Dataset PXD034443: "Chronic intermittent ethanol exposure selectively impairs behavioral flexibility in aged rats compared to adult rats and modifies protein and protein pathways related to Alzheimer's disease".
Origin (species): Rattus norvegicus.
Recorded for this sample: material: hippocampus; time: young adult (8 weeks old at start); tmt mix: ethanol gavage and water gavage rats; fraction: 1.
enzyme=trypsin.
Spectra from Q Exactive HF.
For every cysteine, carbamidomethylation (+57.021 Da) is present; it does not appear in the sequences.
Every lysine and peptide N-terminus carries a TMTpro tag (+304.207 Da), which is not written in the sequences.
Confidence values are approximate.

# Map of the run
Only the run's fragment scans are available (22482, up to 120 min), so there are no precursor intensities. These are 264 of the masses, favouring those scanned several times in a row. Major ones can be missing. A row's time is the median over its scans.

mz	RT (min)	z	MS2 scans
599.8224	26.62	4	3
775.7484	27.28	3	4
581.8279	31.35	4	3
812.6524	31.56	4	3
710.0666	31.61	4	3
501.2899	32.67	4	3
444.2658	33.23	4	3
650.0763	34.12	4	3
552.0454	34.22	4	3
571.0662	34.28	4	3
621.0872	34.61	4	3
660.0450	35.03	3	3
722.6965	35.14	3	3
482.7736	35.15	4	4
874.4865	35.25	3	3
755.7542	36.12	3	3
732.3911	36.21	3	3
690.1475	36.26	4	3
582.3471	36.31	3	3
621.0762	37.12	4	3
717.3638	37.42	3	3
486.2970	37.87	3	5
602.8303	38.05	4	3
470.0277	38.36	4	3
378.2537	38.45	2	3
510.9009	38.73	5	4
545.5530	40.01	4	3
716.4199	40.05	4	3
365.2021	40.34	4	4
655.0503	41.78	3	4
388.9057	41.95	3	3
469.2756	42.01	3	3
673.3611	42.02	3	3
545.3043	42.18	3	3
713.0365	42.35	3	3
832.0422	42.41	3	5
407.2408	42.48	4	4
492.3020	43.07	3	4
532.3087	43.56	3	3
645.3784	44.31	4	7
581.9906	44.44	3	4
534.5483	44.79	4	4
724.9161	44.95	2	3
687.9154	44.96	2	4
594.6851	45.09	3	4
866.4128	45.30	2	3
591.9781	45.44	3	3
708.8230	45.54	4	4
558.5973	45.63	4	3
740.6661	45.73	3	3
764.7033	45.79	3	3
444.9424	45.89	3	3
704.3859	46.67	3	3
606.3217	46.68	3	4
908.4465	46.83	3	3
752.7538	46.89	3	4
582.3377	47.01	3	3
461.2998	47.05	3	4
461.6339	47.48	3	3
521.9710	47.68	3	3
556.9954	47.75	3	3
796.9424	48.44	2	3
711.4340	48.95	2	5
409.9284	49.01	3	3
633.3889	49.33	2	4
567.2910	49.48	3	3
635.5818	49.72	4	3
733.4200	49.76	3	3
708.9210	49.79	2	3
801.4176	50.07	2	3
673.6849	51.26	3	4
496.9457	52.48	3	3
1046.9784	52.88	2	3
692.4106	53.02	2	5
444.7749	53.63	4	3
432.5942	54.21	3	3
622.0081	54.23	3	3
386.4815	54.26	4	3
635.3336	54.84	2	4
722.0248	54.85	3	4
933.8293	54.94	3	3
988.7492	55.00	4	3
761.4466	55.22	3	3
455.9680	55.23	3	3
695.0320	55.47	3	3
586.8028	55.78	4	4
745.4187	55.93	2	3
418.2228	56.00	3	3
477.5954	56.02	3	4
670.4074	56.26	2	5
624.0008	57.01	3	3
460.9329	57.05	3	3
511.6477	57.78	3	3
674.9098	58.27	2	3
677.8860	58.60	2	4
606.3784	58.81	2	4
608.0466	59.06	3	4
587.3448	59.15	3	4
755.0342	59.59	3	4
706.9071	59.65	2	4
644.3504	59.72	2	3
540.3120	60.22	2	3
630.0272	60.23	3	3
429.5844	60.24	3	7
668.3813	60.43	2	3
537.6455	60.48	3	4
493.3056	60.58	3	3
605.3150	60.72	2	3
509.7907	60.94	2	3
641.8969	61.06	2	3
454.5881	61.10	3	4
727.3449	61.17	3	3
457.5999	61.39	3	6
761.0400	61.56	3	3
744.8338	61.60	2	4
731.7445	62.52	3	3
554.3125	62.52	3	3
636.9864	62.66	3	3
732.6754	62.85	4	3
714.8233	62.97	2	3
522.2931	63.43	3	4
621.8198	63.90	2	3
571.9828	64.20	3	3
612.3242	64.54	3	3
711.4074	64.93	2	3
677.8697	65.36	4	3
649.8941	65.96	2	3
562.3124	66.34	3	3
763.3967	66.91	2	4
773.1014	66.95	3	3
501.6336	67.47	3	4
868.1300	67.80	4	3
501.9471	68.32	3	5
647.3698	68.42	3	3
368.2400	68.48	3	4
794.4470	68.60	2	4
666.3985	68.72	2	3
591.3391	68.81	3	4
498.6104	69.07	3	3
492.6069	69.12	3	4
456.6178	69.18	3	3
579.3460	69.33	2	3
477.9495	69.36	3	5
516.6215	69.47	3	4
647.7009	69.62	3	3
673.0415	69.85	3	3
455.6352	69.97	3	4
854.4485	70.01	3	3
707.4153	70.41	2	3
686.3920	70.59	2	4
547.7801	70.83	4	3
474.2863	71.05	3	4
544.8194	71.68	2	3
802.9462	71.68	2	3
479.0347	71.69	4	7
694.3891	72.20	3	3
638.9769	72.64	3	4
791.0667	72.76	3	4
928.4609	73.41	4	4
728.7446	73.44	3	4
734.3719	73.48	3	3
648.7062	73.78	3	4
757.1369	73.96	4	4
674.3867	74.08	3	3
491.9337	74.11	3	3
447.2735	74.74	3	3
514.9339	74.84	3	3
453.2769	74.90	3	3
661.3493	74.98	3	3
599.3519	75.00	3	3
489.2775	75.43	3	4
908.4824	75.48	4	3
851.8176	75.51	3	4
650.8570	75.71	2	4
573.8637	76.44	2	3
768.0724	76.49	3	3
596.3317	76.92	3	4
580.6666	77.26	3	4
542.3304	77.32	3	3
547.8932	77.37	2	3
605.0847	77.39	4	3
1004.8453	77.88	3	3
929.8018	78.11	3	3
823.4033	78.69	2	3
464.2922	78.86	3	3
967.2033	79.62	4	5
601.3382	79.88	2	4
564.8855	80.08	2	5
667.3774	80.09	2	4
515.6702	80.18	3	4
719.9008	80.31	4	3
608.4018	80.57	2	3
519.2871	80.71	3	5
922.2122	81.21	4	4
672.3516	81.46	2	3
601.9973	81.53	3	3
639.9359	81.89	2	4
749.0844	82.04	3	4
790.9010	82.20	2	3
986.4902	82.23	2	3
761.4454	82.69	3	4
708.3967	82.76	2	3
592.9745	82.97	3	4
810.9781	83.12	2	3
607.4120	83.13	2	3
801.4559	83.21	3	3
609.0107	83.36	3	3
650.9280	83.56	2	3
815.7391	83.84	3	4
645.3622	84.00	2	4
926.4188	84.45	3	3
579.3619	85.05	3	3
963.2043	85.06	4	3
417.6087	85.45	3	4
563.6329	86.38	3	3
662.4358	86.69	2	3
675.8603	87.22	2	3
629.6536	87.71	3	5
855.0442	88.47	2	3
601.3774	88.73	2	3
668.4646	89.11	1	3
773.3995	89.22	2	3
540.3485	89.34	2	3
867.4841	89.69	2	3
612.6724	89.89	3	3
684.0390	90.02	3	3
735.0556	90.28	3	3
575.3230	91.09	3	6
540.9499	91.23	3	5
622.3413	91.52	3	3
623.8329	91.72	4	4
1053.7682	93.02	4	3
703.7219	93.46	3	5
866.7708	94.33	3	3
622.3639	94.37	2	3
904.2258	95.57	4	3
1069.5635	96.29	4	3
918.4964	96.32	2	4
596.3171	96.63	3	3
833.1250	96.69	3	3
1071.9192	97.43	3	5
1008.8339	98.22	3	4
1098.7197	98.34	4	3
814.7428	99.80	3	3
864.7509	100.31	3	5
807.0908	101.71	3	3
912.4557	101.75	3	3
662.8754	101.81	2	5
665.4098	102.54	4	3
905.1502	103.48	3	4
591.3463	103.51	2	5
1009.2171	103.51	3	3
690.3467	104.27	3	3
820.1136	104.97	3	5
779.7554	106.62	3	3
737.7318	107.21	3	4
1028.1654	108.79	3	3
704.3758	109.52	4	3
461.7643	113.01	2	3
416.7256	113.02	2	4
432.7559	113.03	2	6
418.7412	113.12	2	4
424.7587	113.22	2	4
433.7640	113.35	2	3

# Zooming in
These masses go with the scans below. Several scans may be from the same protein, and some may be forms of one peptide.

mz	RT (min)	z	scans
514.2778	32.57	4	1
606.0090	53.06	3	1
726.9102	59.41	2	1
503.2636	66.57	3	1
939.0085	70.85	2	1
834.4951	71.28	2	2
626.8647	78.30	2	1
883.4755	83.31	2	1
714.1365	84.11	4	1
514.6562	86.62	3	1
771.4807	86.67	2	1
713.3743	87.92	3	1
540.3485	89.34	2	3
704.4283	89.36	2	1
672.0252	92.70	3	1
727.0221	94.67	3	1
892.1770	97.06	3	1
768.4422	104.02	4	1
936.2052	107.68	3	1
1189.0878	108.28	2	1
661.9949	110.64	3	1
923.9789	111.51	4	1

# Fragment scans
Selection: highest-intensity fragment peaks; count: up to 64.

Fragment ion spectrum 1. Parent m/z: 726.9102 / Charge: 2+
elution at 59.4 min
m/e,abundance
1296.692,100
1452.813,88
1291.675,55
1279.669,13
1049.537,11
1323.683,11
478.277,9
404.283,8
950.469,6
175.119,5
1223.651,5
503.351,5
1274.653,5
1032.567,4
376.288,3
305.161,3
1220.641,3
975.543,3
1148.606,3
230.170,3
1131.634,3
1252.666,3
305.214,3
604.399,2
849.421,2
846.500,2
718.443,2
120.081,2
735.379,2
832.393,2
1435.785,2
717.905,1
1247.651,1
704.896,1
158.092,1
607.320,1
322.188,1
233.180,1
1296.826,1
Proposed peptide: VVTNQEGVFR
ID confidence: secure
Protein: Phosphatidylinositol-3-phosphatase SAC1 (Sacm1l, Q9ES21)
Assignments: {"immonium F": 120.081, "y1-NH3": 158.092, "y1": 175.119, "y2-NH3": 305.161, "cleaved tag": 305.214, "y2": 322.188, "a1": 376.288, "b1": 404.283, "y4": 478.277, "b2": 503.351, "b3": 604.399, "y5": 607.320, "precursor-H2O++": 717.905, "b4": 718.443, "y6": 735.379, "y7-NH3": 832.393, "b5": 846.500, "y7": 849.421, "y8": 950.469, "b6": 975.543, "b7": 1032.567, "y9": 1049.537, "b8": 1131.634, "precursor": 1452.813}

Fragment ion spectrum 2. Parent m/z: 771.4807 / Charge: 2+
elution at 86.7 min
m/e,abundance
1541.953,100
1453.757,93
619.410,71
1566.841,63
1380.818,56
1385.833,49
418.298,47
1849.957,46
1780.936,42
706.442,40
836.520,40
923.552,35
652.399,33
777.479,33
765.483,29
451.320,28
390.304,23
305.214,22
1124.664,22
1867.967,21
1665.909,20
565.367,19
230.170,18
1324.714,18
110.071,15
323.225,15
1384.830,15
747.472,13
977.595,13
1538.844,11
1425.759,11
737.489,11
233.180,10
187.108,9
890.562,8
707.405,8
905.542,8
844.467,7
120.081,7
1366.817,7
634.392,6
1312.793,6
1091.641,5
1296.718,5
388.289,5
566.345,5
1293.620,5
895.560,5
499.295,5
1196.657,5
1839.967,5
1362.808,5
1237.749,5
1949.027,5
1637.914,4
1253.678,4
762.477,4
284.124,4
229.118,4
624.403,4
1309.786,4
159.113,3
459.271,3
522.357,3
Proposed peptide: IFSIASPAK
ID confidence: secure
Protein: Endoribonuclease LACTB2 (Lactb2, Q561R9)
Assignments: {"immonium F": 120.081, "cleaved tag": 305.214, "a1": 390.304, "b1": 418.298, "y1": 451.320, "y2": 522.357, "b2": 565.367, "y3": 619.410, "a3": 624.403, "b3-H2O": 634.392, "b3": 652.399, "y4": 706.442, "a4": 737.489, "b4-H2O": 747.472, "precursor-H2O++": 762.477, "b4": 765.483, "y5": 777.479, "b5": 836.520, "y6": 890.562, "a6": 895.560, "b6-H2O": 905.542, "b6": 923.552, "y7": 977.595, "b8": 1091.641, "y8": 1124.664, "precursor": 1541.953}

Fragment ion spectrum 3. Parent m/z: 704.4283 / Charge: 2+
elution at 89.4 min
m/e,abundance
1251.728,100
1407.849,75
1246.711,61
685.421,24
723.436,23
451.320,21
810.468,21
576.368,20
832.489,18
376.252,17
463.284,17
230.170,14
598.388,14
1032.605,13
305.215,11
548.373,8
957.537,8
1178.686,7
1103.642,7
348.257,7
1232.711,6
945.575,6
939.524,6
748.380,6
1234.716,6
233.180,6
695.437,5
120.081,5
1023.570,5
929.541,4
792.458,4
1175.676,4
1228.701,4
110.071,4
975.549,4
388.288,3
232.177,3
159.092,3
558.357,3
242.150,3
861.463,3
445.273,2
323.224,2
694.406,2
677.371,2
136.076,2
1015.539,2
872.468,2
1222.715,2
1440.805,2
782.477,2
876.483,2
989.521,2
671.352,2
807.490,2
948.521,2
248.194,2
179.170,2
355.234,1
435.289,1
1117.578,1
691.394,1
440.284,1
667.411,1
Proposed peptide: ASLFSFK
ID confidence: secure
Protein: a variant or close relative of Sodium channel protein type 2 subunit alpha (Scn2a, P04775)
Assignments: {"immonium F": 120.081, "cleaved tag": 305.215, "a1": 348.257, "b1": 376.252, "a2": 435.289, "b2-H2O": 445.273, "y1": 451.320, "b2": 463.284, "a3": 548.373, "b3-H2O": 558.357, "b3": 576.368, "y2": 598.388, "y3-H2O": 667.411, "y3": 685.421, "a4": 695.437, "b4": 723.436, "a5": 782.477, "b5-H2O": 792.458, "b5": 810.468, "y4": 832.489, "a6": 929.541, "b6-H2O": 939.524, "y5": 945.575, "b6": 957.537, "y6": 1032.605, "precursor": 1407.849}

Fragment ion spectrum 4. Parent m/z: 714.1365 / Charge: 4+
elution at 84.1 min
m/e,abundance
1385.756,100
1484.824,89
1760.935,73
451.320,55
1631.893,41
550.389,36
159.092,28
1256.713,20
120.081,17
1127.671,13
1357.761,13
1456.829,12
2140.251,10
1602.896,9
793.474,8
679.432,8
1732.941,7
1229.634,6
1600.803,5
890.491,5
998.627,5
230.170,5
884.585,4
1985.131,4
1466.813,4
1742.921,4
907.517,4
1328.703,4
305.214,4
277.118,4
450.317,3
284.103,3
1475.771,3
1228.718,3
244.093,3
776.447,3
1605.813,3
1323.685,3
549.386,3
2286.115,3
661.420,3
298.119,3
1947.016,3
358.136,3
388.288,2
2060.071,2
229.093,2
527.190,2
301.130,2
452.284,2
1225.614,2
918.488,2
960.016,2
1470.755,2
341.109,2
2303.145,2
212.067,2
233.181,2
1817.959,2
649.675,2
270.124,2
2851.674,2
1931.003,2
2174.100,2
Proposed peptide: FKNEEEVFEWNNEVK
ID confidence: secure
Protein: Alpha-aminoadipic semialdehyde dehydrogenase (Aldh7a1, Q64057)
Assignments: {"immonium F": 120.081, "immonium W": 159.092, "int NN": 229.093, "int NE": 244.093, "int FE": 277.118, "int WN": 301.130, "cleaved tag": 305.214, "int NNE": 358.136, "y1": 451.320, "b1": 452.284, "y2": 550.389, "y3-H2O": 661.420, "y3": 679.432, "y4-NH3": 776.447, "y4": 793.474, "b2": 884.585, "y5-NH3": 890.491, "y5": 907.517, "b3": 998.627, "b4": 1127.671, "a5": 1228.718, "b5": 1256.713, "a6": 1357.761, "b6": 1385.756, "a7": 1456.829, "b7-H2O": 1466.813, "b7": 1484.824, "b8": 1631.893, "a9": 1732.941, "b9-H2O": 1742.921, "b9": 1760.935, "b10": 1947.016, "b13-H2O": 2286.115}

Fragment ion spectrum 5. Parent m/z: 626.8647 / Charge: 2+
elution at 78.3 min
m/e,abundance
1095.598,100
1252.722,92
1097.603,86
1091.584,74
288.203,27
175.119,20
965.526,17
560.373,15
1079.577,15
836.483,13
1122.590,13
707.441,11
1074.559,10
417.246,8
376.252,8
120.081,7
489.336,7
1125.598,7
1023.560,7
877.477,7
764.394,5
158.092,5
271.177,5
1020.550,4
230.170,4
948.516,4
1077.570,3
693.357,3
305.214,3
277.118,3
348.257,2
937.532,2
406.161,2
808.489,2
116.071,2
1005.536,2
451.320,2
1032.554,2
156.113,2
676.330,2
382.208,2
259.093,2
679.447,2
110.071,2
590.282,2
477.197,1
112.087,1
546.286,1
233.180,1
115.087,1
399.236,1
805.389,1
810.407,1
Proposed peptide: ALAFEELR
ID confidence: secure
Protein: Eukaryotic translation initiation factor 4 gamma 1 (Eif4g1, D3ZU13)
Assignments: {"immonium R-NH3": 112.087, "immonium F": 120.081, "y1-NH3": 158.092, "y1": 175.119, "y2-NH3": 271.177, "y2": 288.203, "cleaved tag": 305.214, "a1": 348.257, "b1": 376.252, "y3-H2O": 399.236, "int FEE": 406.161, "y3": 417.246, "int AFEE": 477.197, "b2": 489.336, "y4": 546.286, "b3": 560.373, "y5-NH3": 676.330, "a4": 679.447, "y5": 693.357, "b4": 707.441, "y6": 764.394, "a5": 808.489, "b5": 836.483, "y7": 877.477, "a6": 937.532, "b6": 965.526, "precursor": 1252.722}

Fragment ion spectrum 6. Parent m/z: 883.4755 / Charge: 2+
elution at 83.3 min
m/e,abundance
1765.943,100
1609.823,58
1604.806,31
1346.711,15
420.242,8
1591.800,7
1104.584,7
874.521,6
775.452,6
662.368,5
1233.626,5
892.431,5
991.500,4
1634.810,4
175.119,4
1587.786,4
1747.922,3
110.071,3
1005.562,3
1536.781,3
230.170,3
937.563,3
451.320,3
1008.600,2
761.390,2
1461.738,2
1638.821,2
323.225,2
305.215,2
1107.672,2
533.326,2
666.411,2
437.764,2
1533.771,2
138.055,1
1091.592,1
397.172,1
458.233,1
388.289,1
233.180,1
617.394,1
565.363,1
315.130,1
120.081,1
Proposed peptide: DIELVMSQANVSR
ID confidence: secure
Protein: Nascent polypeptide associated complex subunit alpha (Naca, M0R9L0)
Assignments: {"y1": 175.119, "cleaved tag": 305.215, "b1": 420.242, "y4-NH3": 458.233, "b2": 533.326, "b3": 662.368, "y7": 761.390, "b4": 775.452, "b5": 874.521, "y8": 892.431, "y9": 991.500, "b6": 1005.562, "y10": 1104.584, "y11": 1233.626, "y12": 1346.711, "precursor": 1765.943}

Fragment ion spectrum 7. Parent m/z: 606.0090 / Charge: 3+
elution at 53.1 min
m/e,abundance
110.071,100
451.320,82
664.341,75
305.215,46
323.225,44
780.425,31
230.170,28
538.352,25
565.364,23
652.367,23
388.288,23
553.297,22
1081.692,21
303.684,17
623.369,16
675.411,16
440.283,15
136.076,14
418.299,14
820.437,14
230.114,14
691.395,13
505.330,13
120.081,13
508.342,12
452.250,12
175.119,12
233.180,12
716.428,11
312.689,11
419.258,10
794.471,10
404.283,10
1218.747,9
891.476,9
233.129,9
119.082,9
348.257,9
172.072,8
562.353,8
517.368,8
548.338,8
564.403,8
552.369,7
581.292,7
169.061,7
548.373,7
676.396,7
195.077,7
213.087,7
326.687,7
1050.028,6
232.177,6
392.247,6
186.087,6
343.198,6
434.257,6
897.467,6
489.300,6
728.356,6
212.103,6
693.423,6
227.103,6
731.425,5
Proposed peptide: M[Oxidation]TVQLETQNK
ID confidence: secure
Protein: Biliverdin reductase A (Blvra, P46844)
Assignments: {"cleaved tag": 305.215, "y1": 451.320, "b1": 452.250, "b2-CH4SO": 489.300, "y2-NH3": 548.338, "b2": 553.297, "y2": 565.364, "b3": 652.367, "y3-H2O": 675.411, "y3-NH3": 676.396, "y3": 693.423, "b4-CH4SO": 716.428, "b4": 780.425, "y4": 794.471}

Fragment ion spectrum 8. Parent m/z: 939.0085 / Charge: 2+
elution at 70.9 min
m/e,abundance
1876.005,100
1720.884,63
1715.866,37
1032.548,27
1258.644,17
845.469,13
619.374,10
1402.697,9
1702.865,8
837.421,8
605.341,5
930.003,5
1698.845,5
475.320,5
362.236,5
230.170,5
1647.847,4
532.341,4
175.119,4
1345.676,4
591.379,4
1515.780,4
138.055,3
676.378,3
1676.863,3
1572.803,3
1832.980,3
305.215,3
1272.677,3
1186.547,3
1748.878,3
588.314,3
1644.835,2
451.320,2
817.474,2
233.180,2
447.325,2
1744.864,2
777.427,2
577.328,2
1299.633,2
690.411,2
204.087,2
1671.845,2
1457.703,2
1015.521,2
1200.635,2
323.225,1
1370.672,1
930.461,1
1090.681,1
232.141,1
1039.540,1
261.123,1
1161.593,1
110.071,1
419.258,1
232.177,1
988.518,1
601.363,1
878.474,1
Proposed peptide: GLGSPEPGTTAPYLGR
ID confidence: secure
Protein: Palmitoyltransferase ZDHHC5 (Zdhhc5, Q2THW7)
Assignments: {"y1": 175.119, "y2": 232.141, "cleaved tag": 305.215, "b1": 362.236, "a2": 447.325, "b2": 475.320, "b3": 532.341, "y5-NH3": 588.314, "a4": 591.379, "b4-H2O": 601.363, "y5": 605.341, "b4": 619.374, "y6": 676.378, "y7": 777.427, "a6": 817.474, "b6": 845.469, "y8": 878.474, "precursor-H2O++": 930.003, "y10-NH3": 1015.521, "y10": 1032.548, "y11": 1161.593, "y12": 1258.644, "b11": 1272.677, "y13": 1345.676, "y14": 1402.697, "y15": 1515.780}

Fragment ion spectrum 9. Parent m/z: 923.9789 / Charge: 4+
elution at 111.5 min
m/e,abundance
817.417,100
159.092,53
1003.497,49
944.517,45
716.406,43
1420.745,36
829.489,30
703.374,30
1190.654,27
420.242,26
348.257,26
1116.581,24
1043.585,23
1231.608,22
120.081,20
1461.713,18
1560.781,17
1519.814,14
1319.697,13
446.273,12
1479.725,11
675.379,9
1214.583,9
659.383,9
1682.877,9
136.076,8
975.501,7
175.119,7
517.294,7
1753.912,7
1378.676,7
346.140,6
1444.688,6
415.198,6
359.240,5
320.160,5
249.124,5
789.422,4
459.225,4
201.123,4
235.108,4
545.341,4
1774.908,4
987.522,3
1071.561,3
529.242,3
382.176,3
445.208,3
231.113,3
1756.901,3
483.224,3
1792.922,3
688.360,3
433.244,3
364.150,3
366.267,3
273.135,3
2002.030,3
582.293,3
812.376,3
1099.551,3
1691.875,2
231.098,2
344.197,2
Proposed peptide: DPWNWLDFTVITFAYVTEFVDLGNVSALR
ID confidence: secure
Protein: Sodium channel protein type 2 subunit alpha (Scn2a, P04775) (or a close relative)
Assignments: {"immonium F": 120.081, "immonium Y": 136.076, "immonium W": 159.092, "y1": 175.119, "int TV": 201.123, "int TE": 231.098, "int FT-H2O": 231.113, "int AY": 235.108, "int FT": 249.124, "int TFA": 320.160, "int DFT-H2O": 346.140, "y3": 359.240, "int DFT": 364.150, "int FAY": 382.176, "int WLD": 415.198, "b1": 420.242, "int ITFA": 433.244, "y4": 446.273, "int TFAY": 483.224, "b2": 517.294, "int NWLD": 529.242, "y5": 545.341, "y6": 659.383, "a3": 675.379, "b3": 703.374, "y7": 716.406, "a4": 789.422, "int PWNWLD": 812.376, "b4": 817.417, "y8": 829.489, "y9": 944.517, "a5": 975.501, "b5": 1003.497, "y10": 1043.585, "b6-NH3": 1099.551, "b6": 1116.581, "y11": 1190.654, "b7-NH3": 1214.583, "b7": 1231.608, "y12": 1319.697, "b8": 1378.676, "y13": 1420.745, "b9-H2O": 1461.713, "b9": 1479.725, "y14": 1519.814, "b10-H2O": 1560.781, "y15": 1682.877, "b11": 1691.875, "y16": 1753.912, "b12-H2O": 1774.908, "b12": 1792.922, "y18": 2002.030}

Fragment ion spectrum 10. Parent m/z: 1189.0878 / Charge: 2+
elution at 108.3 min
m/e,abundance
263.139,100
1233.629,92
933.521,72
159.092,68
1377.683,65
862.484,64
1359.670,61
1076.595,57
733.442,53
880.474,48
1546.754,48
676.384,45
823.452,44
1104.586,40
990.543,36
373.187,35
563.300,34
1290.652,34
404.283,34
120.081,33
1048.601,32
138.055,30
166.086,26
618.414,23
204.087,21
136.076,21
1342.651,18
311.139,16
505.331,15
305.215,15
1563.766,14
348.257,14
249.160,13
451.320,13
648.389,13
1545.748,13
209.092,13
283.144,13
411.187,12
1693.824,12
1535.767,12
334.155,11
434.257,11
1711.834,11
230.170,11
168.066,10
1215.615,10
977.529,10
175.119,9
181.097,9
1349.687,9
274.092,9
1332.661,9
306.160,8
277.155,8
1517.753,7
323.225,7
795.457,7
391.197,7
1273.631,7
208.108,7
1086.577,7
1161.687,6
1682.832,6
Proposed peptide: VTLDEAGNEGSWFYIQPF
ID confidence: secure
Protein: Inositol 1,4,5-trisphosphate-gated calcium channel ITPR1 (Itpr1, P29994)
Assignments: {"immonium F": 120.081, "immonium Y": 136.076, "immonium W": 159.092, "y1": 166.086, "int YI-CO": 249.160, "y2": 263.139, "int YI": 277.155, "int FY-CO": 283.144, "cleaved tag": 305.215, "int WF-CO": 306.160, "int FY": 311.139, "int WF": 334.155, "y3-H2O": 373.187, "y3": 391.197, "b1": 404.283, "b2": 505.331, "b3": 618.414, "b4": 733.442, "b5": 862.484, "b6": 933.521, "b7": 990.543, "a8": 1076.595, "b8-H2O": 1086.577, "b8": 1104.586, "b9-H2O": 1215.615, "b9": 1233.629, "b10-NH3": 1273.631, "b10": 1290.652, "a11": 1349.687, "b11-H2O": 1359.670, "b11": 1377.683, "a12": 1535.767, "b12-H2O": 1545.748, "b12": 1563.766}

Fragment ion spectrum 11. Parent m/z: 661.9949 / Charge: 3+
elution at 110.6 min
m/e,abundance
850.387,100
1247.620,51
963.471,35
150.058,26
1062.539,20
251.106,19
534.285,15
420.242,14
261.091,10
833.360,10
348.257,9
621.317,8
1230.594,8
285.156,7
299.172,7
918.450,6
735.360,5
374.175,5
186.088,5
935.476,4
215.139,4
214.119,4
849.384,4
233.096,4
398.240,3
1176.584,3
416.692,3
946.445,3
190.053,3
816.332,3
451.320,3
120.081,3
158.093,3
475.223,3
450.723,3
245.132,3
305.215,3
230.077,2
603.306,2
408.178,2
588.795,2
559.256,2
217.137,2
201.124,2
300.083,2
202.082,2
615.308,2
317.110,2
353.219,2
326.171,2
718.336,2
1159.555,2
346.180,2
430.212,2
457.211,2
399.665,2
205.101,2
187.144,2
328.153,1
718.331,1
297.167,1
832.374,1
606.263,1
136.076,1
Proposed peptide: N[Deamidated]NSNDIVNAIMELTM
ID confidence: probable
Runners-up: NN[Deamidated]SNDIVNAIMELTM (outside chance)
Same sequence; the site is what is uncertain.
Protein: Nascent polypeptide associated complex subunit alpha (Naca, M0R9L0)
Assignments (best match): {"y1": 150.058, "int NA-CO": 158.093, "int NA": 186.088, "int LT-CO": 187.144, "int NS": 202.082, "int VN": 214.119, "int LT": 215.139, "int IM-CO": 217.137, "int ND": 230.077, "y2-H2O": 233.096, "int IM": 245.132, "y2": 251.106, "int ME": 261.091, "int VNA": 285.156, "int NAI": 299.172, "cleaved tag": 305.215, "int SND": 317.110, "y3-H2O": 346.180, "int IME": 374.175, "int IVNA": 398.240, "b1": 420.242, "int NAIM": 430.212, "y4-H2O": 475.223, "b2": 534.285, "b3-H2O": 603.306, "y5-H2O": 606.263, "b3": 621.317, "b4-NH3": 718.331, "b4": 735.360, "b5-H2O": 832.374, "b5-NH3": 833.360, "b5": 850.387, "a6": 935.476, "b6-NH3": 946.445, "b6": 963.471, "b7": 1062.539, "b8-NH3": 1159.555, "b8": 1176.584, "b9-NH3": 1230.594, "b9": 1247.620}

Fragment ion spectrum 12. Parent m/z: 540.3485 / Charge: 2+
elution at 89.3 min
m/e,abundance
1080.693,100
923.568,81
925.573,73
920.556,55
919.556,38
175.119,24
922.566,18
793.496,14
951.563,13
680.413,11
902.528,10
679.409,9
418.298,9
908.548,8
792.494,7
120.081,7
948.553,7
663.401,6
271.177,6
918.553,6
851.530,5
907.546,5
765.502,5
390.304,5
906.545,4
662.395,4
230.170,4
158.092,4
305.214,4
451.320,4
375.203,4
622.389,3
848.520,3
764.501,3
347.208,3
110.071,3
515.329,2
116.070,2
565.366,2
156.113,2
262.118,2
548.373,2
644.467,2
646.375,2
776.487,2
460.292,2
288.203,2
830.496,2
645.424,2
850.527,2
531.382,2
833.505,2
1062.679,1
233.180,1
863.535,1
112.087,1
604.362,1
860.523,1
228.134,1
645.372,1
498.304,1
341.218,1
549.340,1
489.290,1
Proposed peptide: IFGGLIR
ID confidence: probable
Protein: Band 3 anion transport protein (Slc4a1, P23562)
Assignments: {"immonium R-NH3": 112.087, "immonium F": 120.081, "y1-NH3": 158.092, "y1": 175.119, "y2-NH3": 271.177, "y2": 288.203, "cleaved tag": 305.214, "a1": 390.304, "b1": 418.298, "y5-NH3": 498.304, "y5": 515.329, "b2": 565.366, "b3": 622.389, "y6-NH3": 645.372, "y6": 662.395, "b4": 679.409, "a5": 764.501, "b5": 792.494}

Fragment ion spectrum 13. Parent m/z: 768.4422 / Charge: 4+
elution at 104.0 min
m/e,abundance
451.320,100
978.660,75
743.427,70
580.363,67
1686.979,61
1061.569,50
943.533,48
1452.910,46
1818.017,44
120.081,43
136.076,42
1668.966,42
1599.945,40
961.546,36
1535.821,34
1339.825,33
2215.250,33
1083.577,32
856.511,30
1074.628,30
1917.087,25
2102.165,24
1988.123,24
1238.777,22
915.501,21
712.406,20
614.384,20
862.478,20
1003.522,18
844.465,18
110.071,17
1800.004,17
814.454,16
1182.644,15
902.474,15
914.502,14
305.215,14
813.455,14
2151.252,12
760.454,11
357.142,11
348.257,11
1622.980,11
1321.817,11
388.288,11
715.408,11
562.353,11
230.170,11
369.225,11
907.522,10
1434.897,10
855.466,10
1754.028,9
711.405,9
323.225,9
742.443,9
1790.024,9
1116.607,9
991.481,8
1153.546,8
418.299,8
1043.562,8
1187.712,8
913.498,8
Proposed peptide: QIKPYTLM[Oxidation]SMVANLLYEK
ID confidence: probable
Protein: Proteasome subunit beta type-3 (Psmb3, P40112)
Assignments: {"immonium Y": 136.076, "cleaved tag": 305.215, "y1": 451.320, "y2-H2O": 562.353, "y2": 580.363, "y3": 743.427, "y4": 856.511, "b3": 978.660, "b5": 1238.777, "b6-H2O": 1321.817, "b6": 1339.825, "b7-H2O": 1434.897, "b7": 1452.910, "b8": 1599.945, "b9-CH4SO": 1622.980, "b9-H2O": 1668.966, "b9": 1686.979, "b10-CH4SO": 1754.028, "a10": 1790.024, "b10-H2O": 1800.004, "b10": 1818.017, "b11": 1917.087, "b12": 1988.123, "b13": 2102.165, "b14-CH4SO": 2151.252, "b14": 2215.250}

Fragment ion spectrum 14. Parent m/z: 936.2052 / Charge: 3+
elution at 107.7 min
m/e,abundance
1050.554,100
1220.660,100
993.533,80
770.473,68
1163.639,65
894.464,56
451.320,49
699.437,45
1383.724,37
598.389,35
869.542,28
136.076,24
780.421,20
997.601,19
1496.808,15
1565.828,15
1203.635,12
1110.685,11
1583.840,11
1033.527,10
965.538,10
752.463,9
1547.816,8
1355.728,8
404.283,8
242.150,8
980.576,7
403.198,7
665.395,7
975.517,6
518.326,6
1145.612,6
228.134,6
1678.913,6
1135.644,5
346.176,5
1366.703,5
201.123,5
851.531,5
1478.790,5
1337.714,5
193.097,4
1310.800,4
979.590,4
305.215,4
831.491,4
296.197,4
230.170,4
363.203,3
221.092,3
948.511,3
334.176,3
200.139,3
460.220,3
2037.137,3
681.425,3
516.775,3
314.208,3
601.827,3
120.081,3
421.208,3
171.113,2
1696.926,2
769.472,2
Proposed peptide: VNFDNVGLGYLSLLQVATFK
ID confidence: secure
Protein: Sodium channel protein type 2 subunit alpha (Scn2a, P04775) (or a close relative)
Assignments: {"immonium F": 120.081, "immonium Y": 136.076, "int GL": 171.113, "int GY-CO": 193.097, "int QV-CO": 200.139, "int LS": 201.123, "int GY": 221.092, "int QV": 228.134, "int LQ": 242.150, "int LSL-H2O": 296.197, "cleaved tag": 305.215, "int LSL": 314.208, "int LGY": 334.176, "b1": 404.283, "int GYLS": 421.208, "y1": 451.320, "b2": 518.326, "y2": 598.389, "b3": 665.395, "y3-H2O": 681.425, "y3": 699.437, "y4-H2O": 752.463, "y4": 770.473, "b4": 780.421, "y5-H2O": 851.531, "y5": 869.542, "b5": 894.464, "a6": 965.538, "b6-H2O": 975.517, "y6-H2O": 979.590, "y6-NH3": 980.576, "b6": 993.533, "y6": 997.601, "b7-NH3": 1033.527, "b7": 1050.554, "y7": 1110.685, "a8": 1135.644, "b8": 1163.639, "b9-NH3": 1203.635, "b9": 1220.660, "y9": 1310.800, "a10": 1355.728, "b10-NH3": 1366.703, "b10": 1383.724, "b11-H2O": 1478.790, "b11": 1496.808, "b12-H2O": 1565.828, "b12": 1583.840, "b13-H2O": 1678.913, "b13": 1696.926, "b16": 2037.137}

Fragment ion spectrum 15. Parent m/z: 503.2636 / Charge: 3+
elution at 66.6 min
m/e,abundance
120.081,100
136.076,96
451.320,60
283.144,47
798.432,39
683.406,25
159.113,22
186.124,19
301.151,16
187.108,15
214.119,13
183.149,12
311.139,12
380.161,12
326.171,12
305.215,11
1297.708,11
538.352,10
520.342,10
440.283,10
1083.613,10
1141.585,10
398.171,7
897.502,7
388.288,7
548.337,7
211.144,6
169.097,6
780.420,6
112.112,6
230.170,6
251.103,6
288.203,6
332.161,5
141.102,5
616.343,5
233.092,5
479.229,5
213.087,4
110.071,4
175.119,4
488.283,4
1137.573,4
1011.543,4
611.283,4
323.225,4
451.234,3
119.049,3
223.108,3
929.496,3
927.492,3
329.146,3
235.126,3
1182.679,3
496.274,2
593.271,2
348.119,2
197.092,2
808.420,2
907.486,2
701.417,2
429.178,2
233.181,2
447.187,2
Proposed peptide: unknown

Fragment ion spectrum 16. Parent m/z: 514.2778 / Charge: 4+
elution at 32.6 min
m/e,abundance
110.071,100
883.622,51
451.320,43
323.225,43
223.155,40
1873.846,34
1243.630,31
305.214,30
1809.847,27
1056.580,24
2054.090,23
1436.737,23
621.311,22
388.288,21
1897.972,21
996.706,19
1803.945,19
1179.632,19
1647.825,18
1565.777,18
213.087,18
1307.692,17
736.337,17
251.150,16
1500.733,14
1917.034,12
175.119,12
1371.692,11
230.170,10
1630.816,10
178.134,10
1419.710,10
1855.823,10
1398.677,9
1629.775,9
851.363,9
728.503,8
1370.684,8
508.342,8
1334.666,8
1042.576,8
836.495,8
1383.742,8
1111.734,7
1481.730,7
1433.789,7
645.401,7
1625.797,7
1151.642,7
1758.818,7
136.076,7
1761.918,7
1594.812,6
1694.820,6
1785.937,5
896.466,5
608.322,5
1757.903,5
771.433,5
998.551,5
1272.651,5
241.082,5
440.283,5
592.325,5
Proposed peptide: HITDKDDFANNR
ID confidence: secure
Protein: Calpain-7 (Capn7, Q499T5)
Assignments: {"immonium H": 110.071, "y1": 175.119, "cleaved tag": 305.214, "y5": 621.311, "y6": 736.337, "b4": 771.433, "y7": 851.363, "b7": 1433.789, "y10-H2O": 1481.730, "y11-H2O": 1594.812, "precursor": 2054.090}

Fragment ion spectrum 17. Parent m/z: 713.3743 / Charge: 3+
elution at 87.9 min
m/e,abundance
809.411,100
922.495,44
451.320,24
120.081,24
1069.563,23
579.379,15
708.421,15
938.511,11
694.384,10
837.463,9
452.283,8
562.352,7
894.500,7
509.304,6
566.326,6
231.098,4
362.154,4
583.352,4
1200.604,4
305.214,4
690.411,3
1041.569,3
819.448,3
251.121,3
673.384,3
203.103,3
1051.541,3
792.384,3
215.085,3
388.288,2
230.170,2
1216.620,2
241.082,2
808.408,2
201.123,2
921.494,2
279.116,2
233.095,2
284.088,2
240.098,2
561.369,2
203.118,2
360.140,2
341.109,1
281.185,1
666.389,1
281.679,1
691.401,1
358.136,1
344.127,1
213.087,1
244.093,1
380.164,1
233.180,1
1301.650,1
Proposed peptide: FGGQDIFMTEEQK
ID confidence: secure
Protein: Sodium channel protein type 2 subunit alpha (Scn2a, P04775) (or a close relative)
Assignments: {"immonium F": 120.081, "int TE-CO": 203.103, "int TE-H2O": 213.087, "int MT-H2O": 215.085, "int TE": 231.098, "int MT": 233.095, "int QD": 244.093, "int FM-CO": 251.121, "int FM": 279.116, "y2-NH3++": 281.679, "cleaved tag": 305.214, "int GGQD": 358.136, "int TEE": 360.140, "int FMT-H2O": 362.154, "int FMT": 380.164, "y1": 451.320, "b1": 452.283, "b2": 509.304, "y2-H2O": 561.369, "y2-NH3": 562.352, "b3": 566.326, "y2": 579.379, "a4": 666.389, "y3-H2O": 690.411, "b4": 694.384, "y3": 708.421, "b5-NH3": 792.384, "b5": 809.411, "y4-H2O": 819.448, "y4": 837.463, "a6": 894.500, "b6": 922.495, "y5": 938.511, "a7": 1041.569, "b7": 1069.563, "b8": 1200.604, "y7": 1216.620, "b9": 1301.650}

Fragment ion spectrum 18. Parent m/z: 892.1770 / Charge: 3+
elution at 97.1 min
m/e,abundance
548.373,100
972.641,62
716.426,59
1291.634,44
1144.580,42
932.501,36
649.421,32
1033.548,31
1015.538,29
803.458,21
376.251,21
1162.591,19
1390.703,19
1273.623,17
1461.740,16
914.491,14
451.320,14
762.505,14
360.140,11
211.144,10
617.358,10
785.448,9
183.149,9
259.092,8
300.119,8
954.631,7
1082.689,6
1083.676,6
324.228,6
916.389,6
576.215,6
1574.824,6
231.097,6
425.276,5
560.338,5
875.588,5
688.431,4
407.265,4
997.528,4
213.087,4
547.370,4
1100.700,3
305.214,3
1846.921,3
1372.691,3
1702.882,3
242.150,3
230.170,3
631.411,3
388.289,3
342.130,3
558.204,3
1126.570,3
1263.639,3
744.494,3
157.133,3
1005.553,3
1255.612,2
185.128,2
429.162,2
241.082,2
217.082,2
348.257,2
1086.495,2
Proposed peptide: APSGVSETEEVALQPLLTPK
ID confidence: secure
Protein: Palmitoyltransferase ZDHHC5 (Zdhhc5, Q2THW7)
Assignments: {"int AL-CO": 157.133, "int PL-CO": 183.149, "int AL": 185.128, "int PL": 211.144, "int ET-H2O": 213.087, "int SE": 217.082, "int ET": 231.097, "int EE-H2O": 241.082, "int LQ": 242.150, "int EE": 259.092, "cleaved tag": 305.214, "int PLL": 324.228, "int ETE-H2O": 342.130, "a1": 348.257, "int ETE": 360.140, "b1": 376.251, "int PLLT": 425.276, "y1": 451.320, "y2": 548.373, "b3": 560.338, "b4": 617.358, "y3-H2O": 631.411, "y3": 649.421, "a5": 688.431, "b5": 716.426, "y4-H2O": 744.494, "y4": 762.505, "b6-H2O": 785.448, "b6": 803.458, "y5": 875.588, "b7-H2O": 914.491, "b7": 932.501, "y6-H2O": 954.631, "y6": 972.641, "a8": 1005.553, "b8-H2O": 1015.538, "b8": 1033.548, "y7-H2O": 1082.689, "y7-NH3": 1083.676, "y7": 1100.700, "b9-H2O": 1144.580, "b9": 1162.591, "a10": 1263.639, "b10-H2O": 1273.623, "b10": 1291.634, "b11-H2O": 1372.691, "b11": 1390.703, "b12": 1461.740, "b13": 1574.824, "b14": 1702.882}

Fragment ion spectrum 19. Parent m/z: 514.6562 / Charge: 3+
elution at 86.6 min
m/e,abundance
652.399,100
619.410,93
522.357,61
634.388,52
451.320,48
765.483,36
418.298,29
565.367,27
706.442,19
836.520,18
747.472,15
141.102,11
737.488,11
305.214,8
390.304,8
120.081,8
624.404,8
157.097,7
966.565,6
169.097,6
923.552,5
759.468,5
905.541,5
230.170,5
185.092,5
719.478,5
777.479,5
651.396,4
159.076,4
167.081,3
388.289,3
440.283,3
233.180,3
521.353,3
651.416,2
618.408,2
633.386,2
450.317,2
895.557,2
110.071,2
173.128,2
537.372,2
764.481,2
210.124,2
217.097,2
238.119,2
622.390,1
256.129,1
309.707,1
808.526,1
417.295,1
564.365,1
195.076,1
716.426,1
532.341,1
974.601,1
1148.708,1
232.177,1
Same neutral mass as scan 2, at another charge and at about the same time. Shared peaks include scan 2's b4, b5, b6, y1, y2, y3, y4 and y5.
Proposed peptide: IFSIASPAK
ID confidence: secure
Protein: Endoribonuclease LACTB2 (Lactb2, Q561R9)
Assignments: {"immonium F": 120.081, "int PA-CO": 141.102, "int SP-CO": 157.097, "int AS": 159.076, "int SP-H2O": 167.081, "int PA": 169.097, "int SP": 185.092, "int ASP-H2O": 238.119, "int ASP": 256.129, "cleaved tag": 305.214, "a1": 390.304, "b1": 418.298, "y1": 451.320, "y2": 522.357, "a2": 537.372, "b2": 565.367, "y3": 619.410, "a3": 624.404, "b3-H2O": 634.388, "b3": 652.399, "y4": 706.442, "a4": 737.488, "b4-H2O": 747.472, "y5-H2O": 759.468, "b4": 765.483, "y5": 777.479, "a5": 808.526, "b5": 836.520, "a6": 895.557, "b6-H2O": 905.541, "b6": 923.552}

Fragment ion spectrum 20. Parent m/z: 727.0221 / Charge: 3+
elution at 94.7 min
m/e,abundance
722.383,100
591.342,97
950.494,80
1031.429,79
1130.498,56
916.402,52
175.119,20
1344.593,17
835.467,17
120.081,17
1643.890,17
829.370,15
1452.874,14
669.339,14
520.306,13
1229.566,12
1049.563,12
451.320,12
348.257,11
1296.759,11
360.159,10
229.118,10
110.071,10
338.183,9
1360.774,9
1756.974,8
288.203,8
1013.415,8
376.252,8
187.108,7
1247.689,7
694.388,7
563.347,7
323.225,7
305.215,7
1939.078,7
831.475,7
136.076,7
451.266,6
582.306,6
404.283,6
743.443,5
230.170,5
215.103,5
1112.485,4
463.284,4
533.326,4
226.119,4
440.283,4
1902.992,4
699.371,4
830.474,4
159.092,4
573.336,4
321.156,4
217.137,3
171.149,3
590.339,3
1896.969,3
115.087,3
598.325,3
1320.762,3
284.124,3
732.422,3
Proposed peptide: ASGAMLDVVDSCSMLYR
ID confidence: secure
Protein: Tetratricopeptide repeat protein 38 (Ttc38, D4ACL2)
Assignments: {"immonium Y": 136.076, "y1": 175.119, "int DV-CO": 187.108, "int DV": 215.103, "int LD": 229.118, "cleaved tag": 305.215, "y2-NH3": 321.156, "y2": 338.183, "a1": 348.257, "int MLD": 360.159, "b1": 376.252, "y3": 451.266, "b2": 463.284, "b3": 520.306, "a4": 563.347, "b4-H2O": 573.336, "y4": 582.306, "b4": 591.342, "y5": 669.339, "a5": 694.388, "b5": 722.383, "y6": 829.370, "b6": 835.467, "y7": 916.402, "b7": 950.494, "y8-H2O": 1013.415, "y8": 1031.429, "b8": 1049.563, "y9-H2O": 1112.485, "y9": 1130.498, "y10": 1229.566, "y11": 1344.593}

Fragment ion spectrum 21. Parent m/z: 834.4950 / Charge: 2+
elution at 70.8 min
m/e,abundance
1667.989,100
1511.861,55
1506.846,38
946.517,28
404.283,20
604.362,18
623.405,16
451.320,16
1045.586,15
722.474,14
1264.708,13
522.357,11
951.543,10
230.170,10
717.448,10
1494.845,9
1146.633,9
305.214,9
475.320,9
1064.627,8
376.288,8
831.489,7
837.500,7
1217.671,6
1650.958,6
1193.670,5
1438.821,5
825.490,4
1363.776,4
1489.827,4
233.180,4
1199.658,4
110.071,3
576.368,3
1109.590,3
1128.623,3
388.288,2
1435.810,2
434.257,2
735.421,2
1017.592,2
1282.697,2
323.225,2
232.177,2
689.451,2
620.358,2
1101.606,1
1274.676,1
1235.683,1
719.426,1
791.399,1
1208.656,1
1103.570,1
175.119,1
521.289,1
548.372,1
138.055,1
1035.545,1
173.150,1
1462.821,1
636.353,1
Proposed peptide: VAELNDVTAK
ID confidence: secure
Protein: RING finger protein 141 (Rnf141, Q6IV57)
Assignments: {"cleaved tag": 305.214, "a1": 376.288, "b1": 404.283, "y1": 451.320, "b2": 475.320, "y2": 522.357, "a3": 576.368, "b3": 604.362, "y3": 623.405, "a4": 689.451, "b4": 717.448, "y4": 722.474, "precursor-H2O++": 825.490, "b5": 831.489, "y5": 837.500, "b6": 946.517, "y6": 951.543, "a7": 1017.592, "b7": 1045.586, "y7": 1064.627, "b8-H2O": 1128.623, "b8": 1146.633, "y8": 1193.670, "b9-H2O": 1199.658, "b9": 1217.671, "y9": 1264.708, "precursor": 1667.989}

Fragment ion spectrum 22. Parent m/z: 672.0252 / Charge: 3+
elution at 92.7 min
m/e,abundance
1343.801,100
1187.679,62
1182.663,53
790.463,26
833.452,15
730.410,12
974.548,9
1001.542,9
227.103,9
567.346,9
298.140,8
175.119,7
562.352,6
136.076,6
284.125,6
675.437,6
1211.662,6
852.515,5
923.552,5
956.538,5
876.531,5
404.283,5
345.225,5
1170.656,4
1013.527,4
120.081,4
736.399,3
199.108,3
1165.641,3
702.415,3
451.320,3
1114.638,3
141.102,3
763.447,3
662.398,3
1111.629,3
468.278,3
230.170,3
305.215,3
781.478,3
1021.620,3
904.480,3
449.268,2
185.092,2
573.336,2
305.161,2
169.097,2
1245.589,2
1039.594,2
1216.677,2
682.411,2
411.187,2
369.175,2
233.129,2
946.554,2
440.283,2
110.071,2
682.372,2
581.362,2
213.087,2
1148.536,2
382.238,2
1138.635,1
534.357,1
Proposed peptide: VYYPADPAPYIDGIR
ID confidence: secure
Protein: Calpain-7 (Capn7, Q499T5)
Assignments: {"immonium Y": 136.076, "y1": 175.119, "cleaved tag": 305.215, "y3": 345.225, "b1": 404.283, "b2": 567.346, "y5": 573.336, "a3": 702.415, "b3": 730.410, "y6": 736.399, "y7": 833.452, "y9": 1001.542, "b6": 1013.527}
Looks chimeric with: YLTVAAVFR (2+), giving b2 581.362, y6 662.398, b3 682.411, y7 763.447, b4 781.478, b5 852.515, y8 876.531, b6 923.552

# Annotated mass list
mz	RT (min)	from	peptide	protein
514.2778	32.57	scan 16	HITDKDDFANNR	Capn7
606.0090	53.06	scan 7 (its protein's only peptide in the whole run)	M[Oxidation]TVQLETQNK	Blvra (rests on one peptide)
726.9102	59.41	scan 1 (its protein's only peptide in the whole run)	VVTNQEGVFR	Sacm1l (rests on one peptide)
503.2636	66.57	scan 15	not assigned	-
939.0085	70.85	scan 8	GLGSPEPGTTAPYLGR	Zdhhc5
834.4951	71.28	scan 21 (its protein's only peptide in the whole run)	VAELNDVTAK	Rnf141 (rests on one peptide)
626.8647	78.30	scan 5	ALAFEELR	Eif4g1
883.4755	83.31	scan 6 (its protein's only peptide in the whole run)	DIELVMSQANVSR	Naca (rests on one peptide)
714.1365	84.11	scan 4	FKNEEEVFEWNNEVK	Aldh7a1
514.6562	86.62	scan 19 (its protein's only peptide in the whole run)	IFSIASPAK	Lactb2 (rests on one peptide)
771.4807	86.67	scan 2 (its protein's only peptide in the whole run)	IFSIASPAK	Lactb2 (rests on one peptide)
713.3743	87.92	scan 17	FGGQDIFMTEEQK	Scn2a (or a close relative)
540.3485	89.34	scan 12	IFGGLIR	Slc4a1
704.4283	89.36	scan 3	ASLFSFK	a variant or close relative of Scn2a
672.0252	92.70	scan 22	VYYPADPAPYIDGIR	Capn7
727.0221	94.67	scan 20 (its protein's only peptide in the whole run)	ASGAMLDVVDSCSMLYR	Ttc38 (rests on one peptide)
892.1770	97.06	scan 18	APSGVSETEEVALQPLLTPK	Zdhhc5
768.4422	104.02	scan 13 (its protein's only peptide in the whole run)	QIKPYTLM[Oxidation]SMVANLLYEK	Psmb3 (rests on one peptide)
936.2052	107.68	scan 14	VNFDNVGLGYLSLLQVATFK	Scn2a (or a close relative)
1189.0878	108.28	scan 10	VTLDEAGNEGSWFYIQPF	Itpr1
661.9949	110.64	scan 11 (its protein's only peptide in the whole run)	N[Deamidated]NSNDIVNAIMELTM (site uncertain)	Naca (rests on one peptide)
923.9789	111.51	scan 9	DPWNWLDFTVITFAYVTEFVDLGNVSALR	Scn2a (or a close relative)

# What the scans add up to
- Scans 3, 9, 14 and 17: 4 peptides of Sodium channel protein type 2 subunit alpha (Scn2a, P04775) or of its close relatives.
- Scans 6 and 11: 2 peptides of Nascent polypeptide associated complex subunit alpha (Naca, M0R9L0). These scans cover residues 2128-2140 and 2149-2163 of its 2163 residues.
- Scans 8 and 18: 2 peptides of Palmitoyltransferase ZDHHC5 (Zdhhc5, Q2THW7). These scans cover residues 618-633 and 642-661 of its 715 residues.
- Scans 16 and 22: 2 peptides of Calpain-7 (Capn7, Q499T5). These scans cover residues 592-603 and 618-632 of its 813 residues.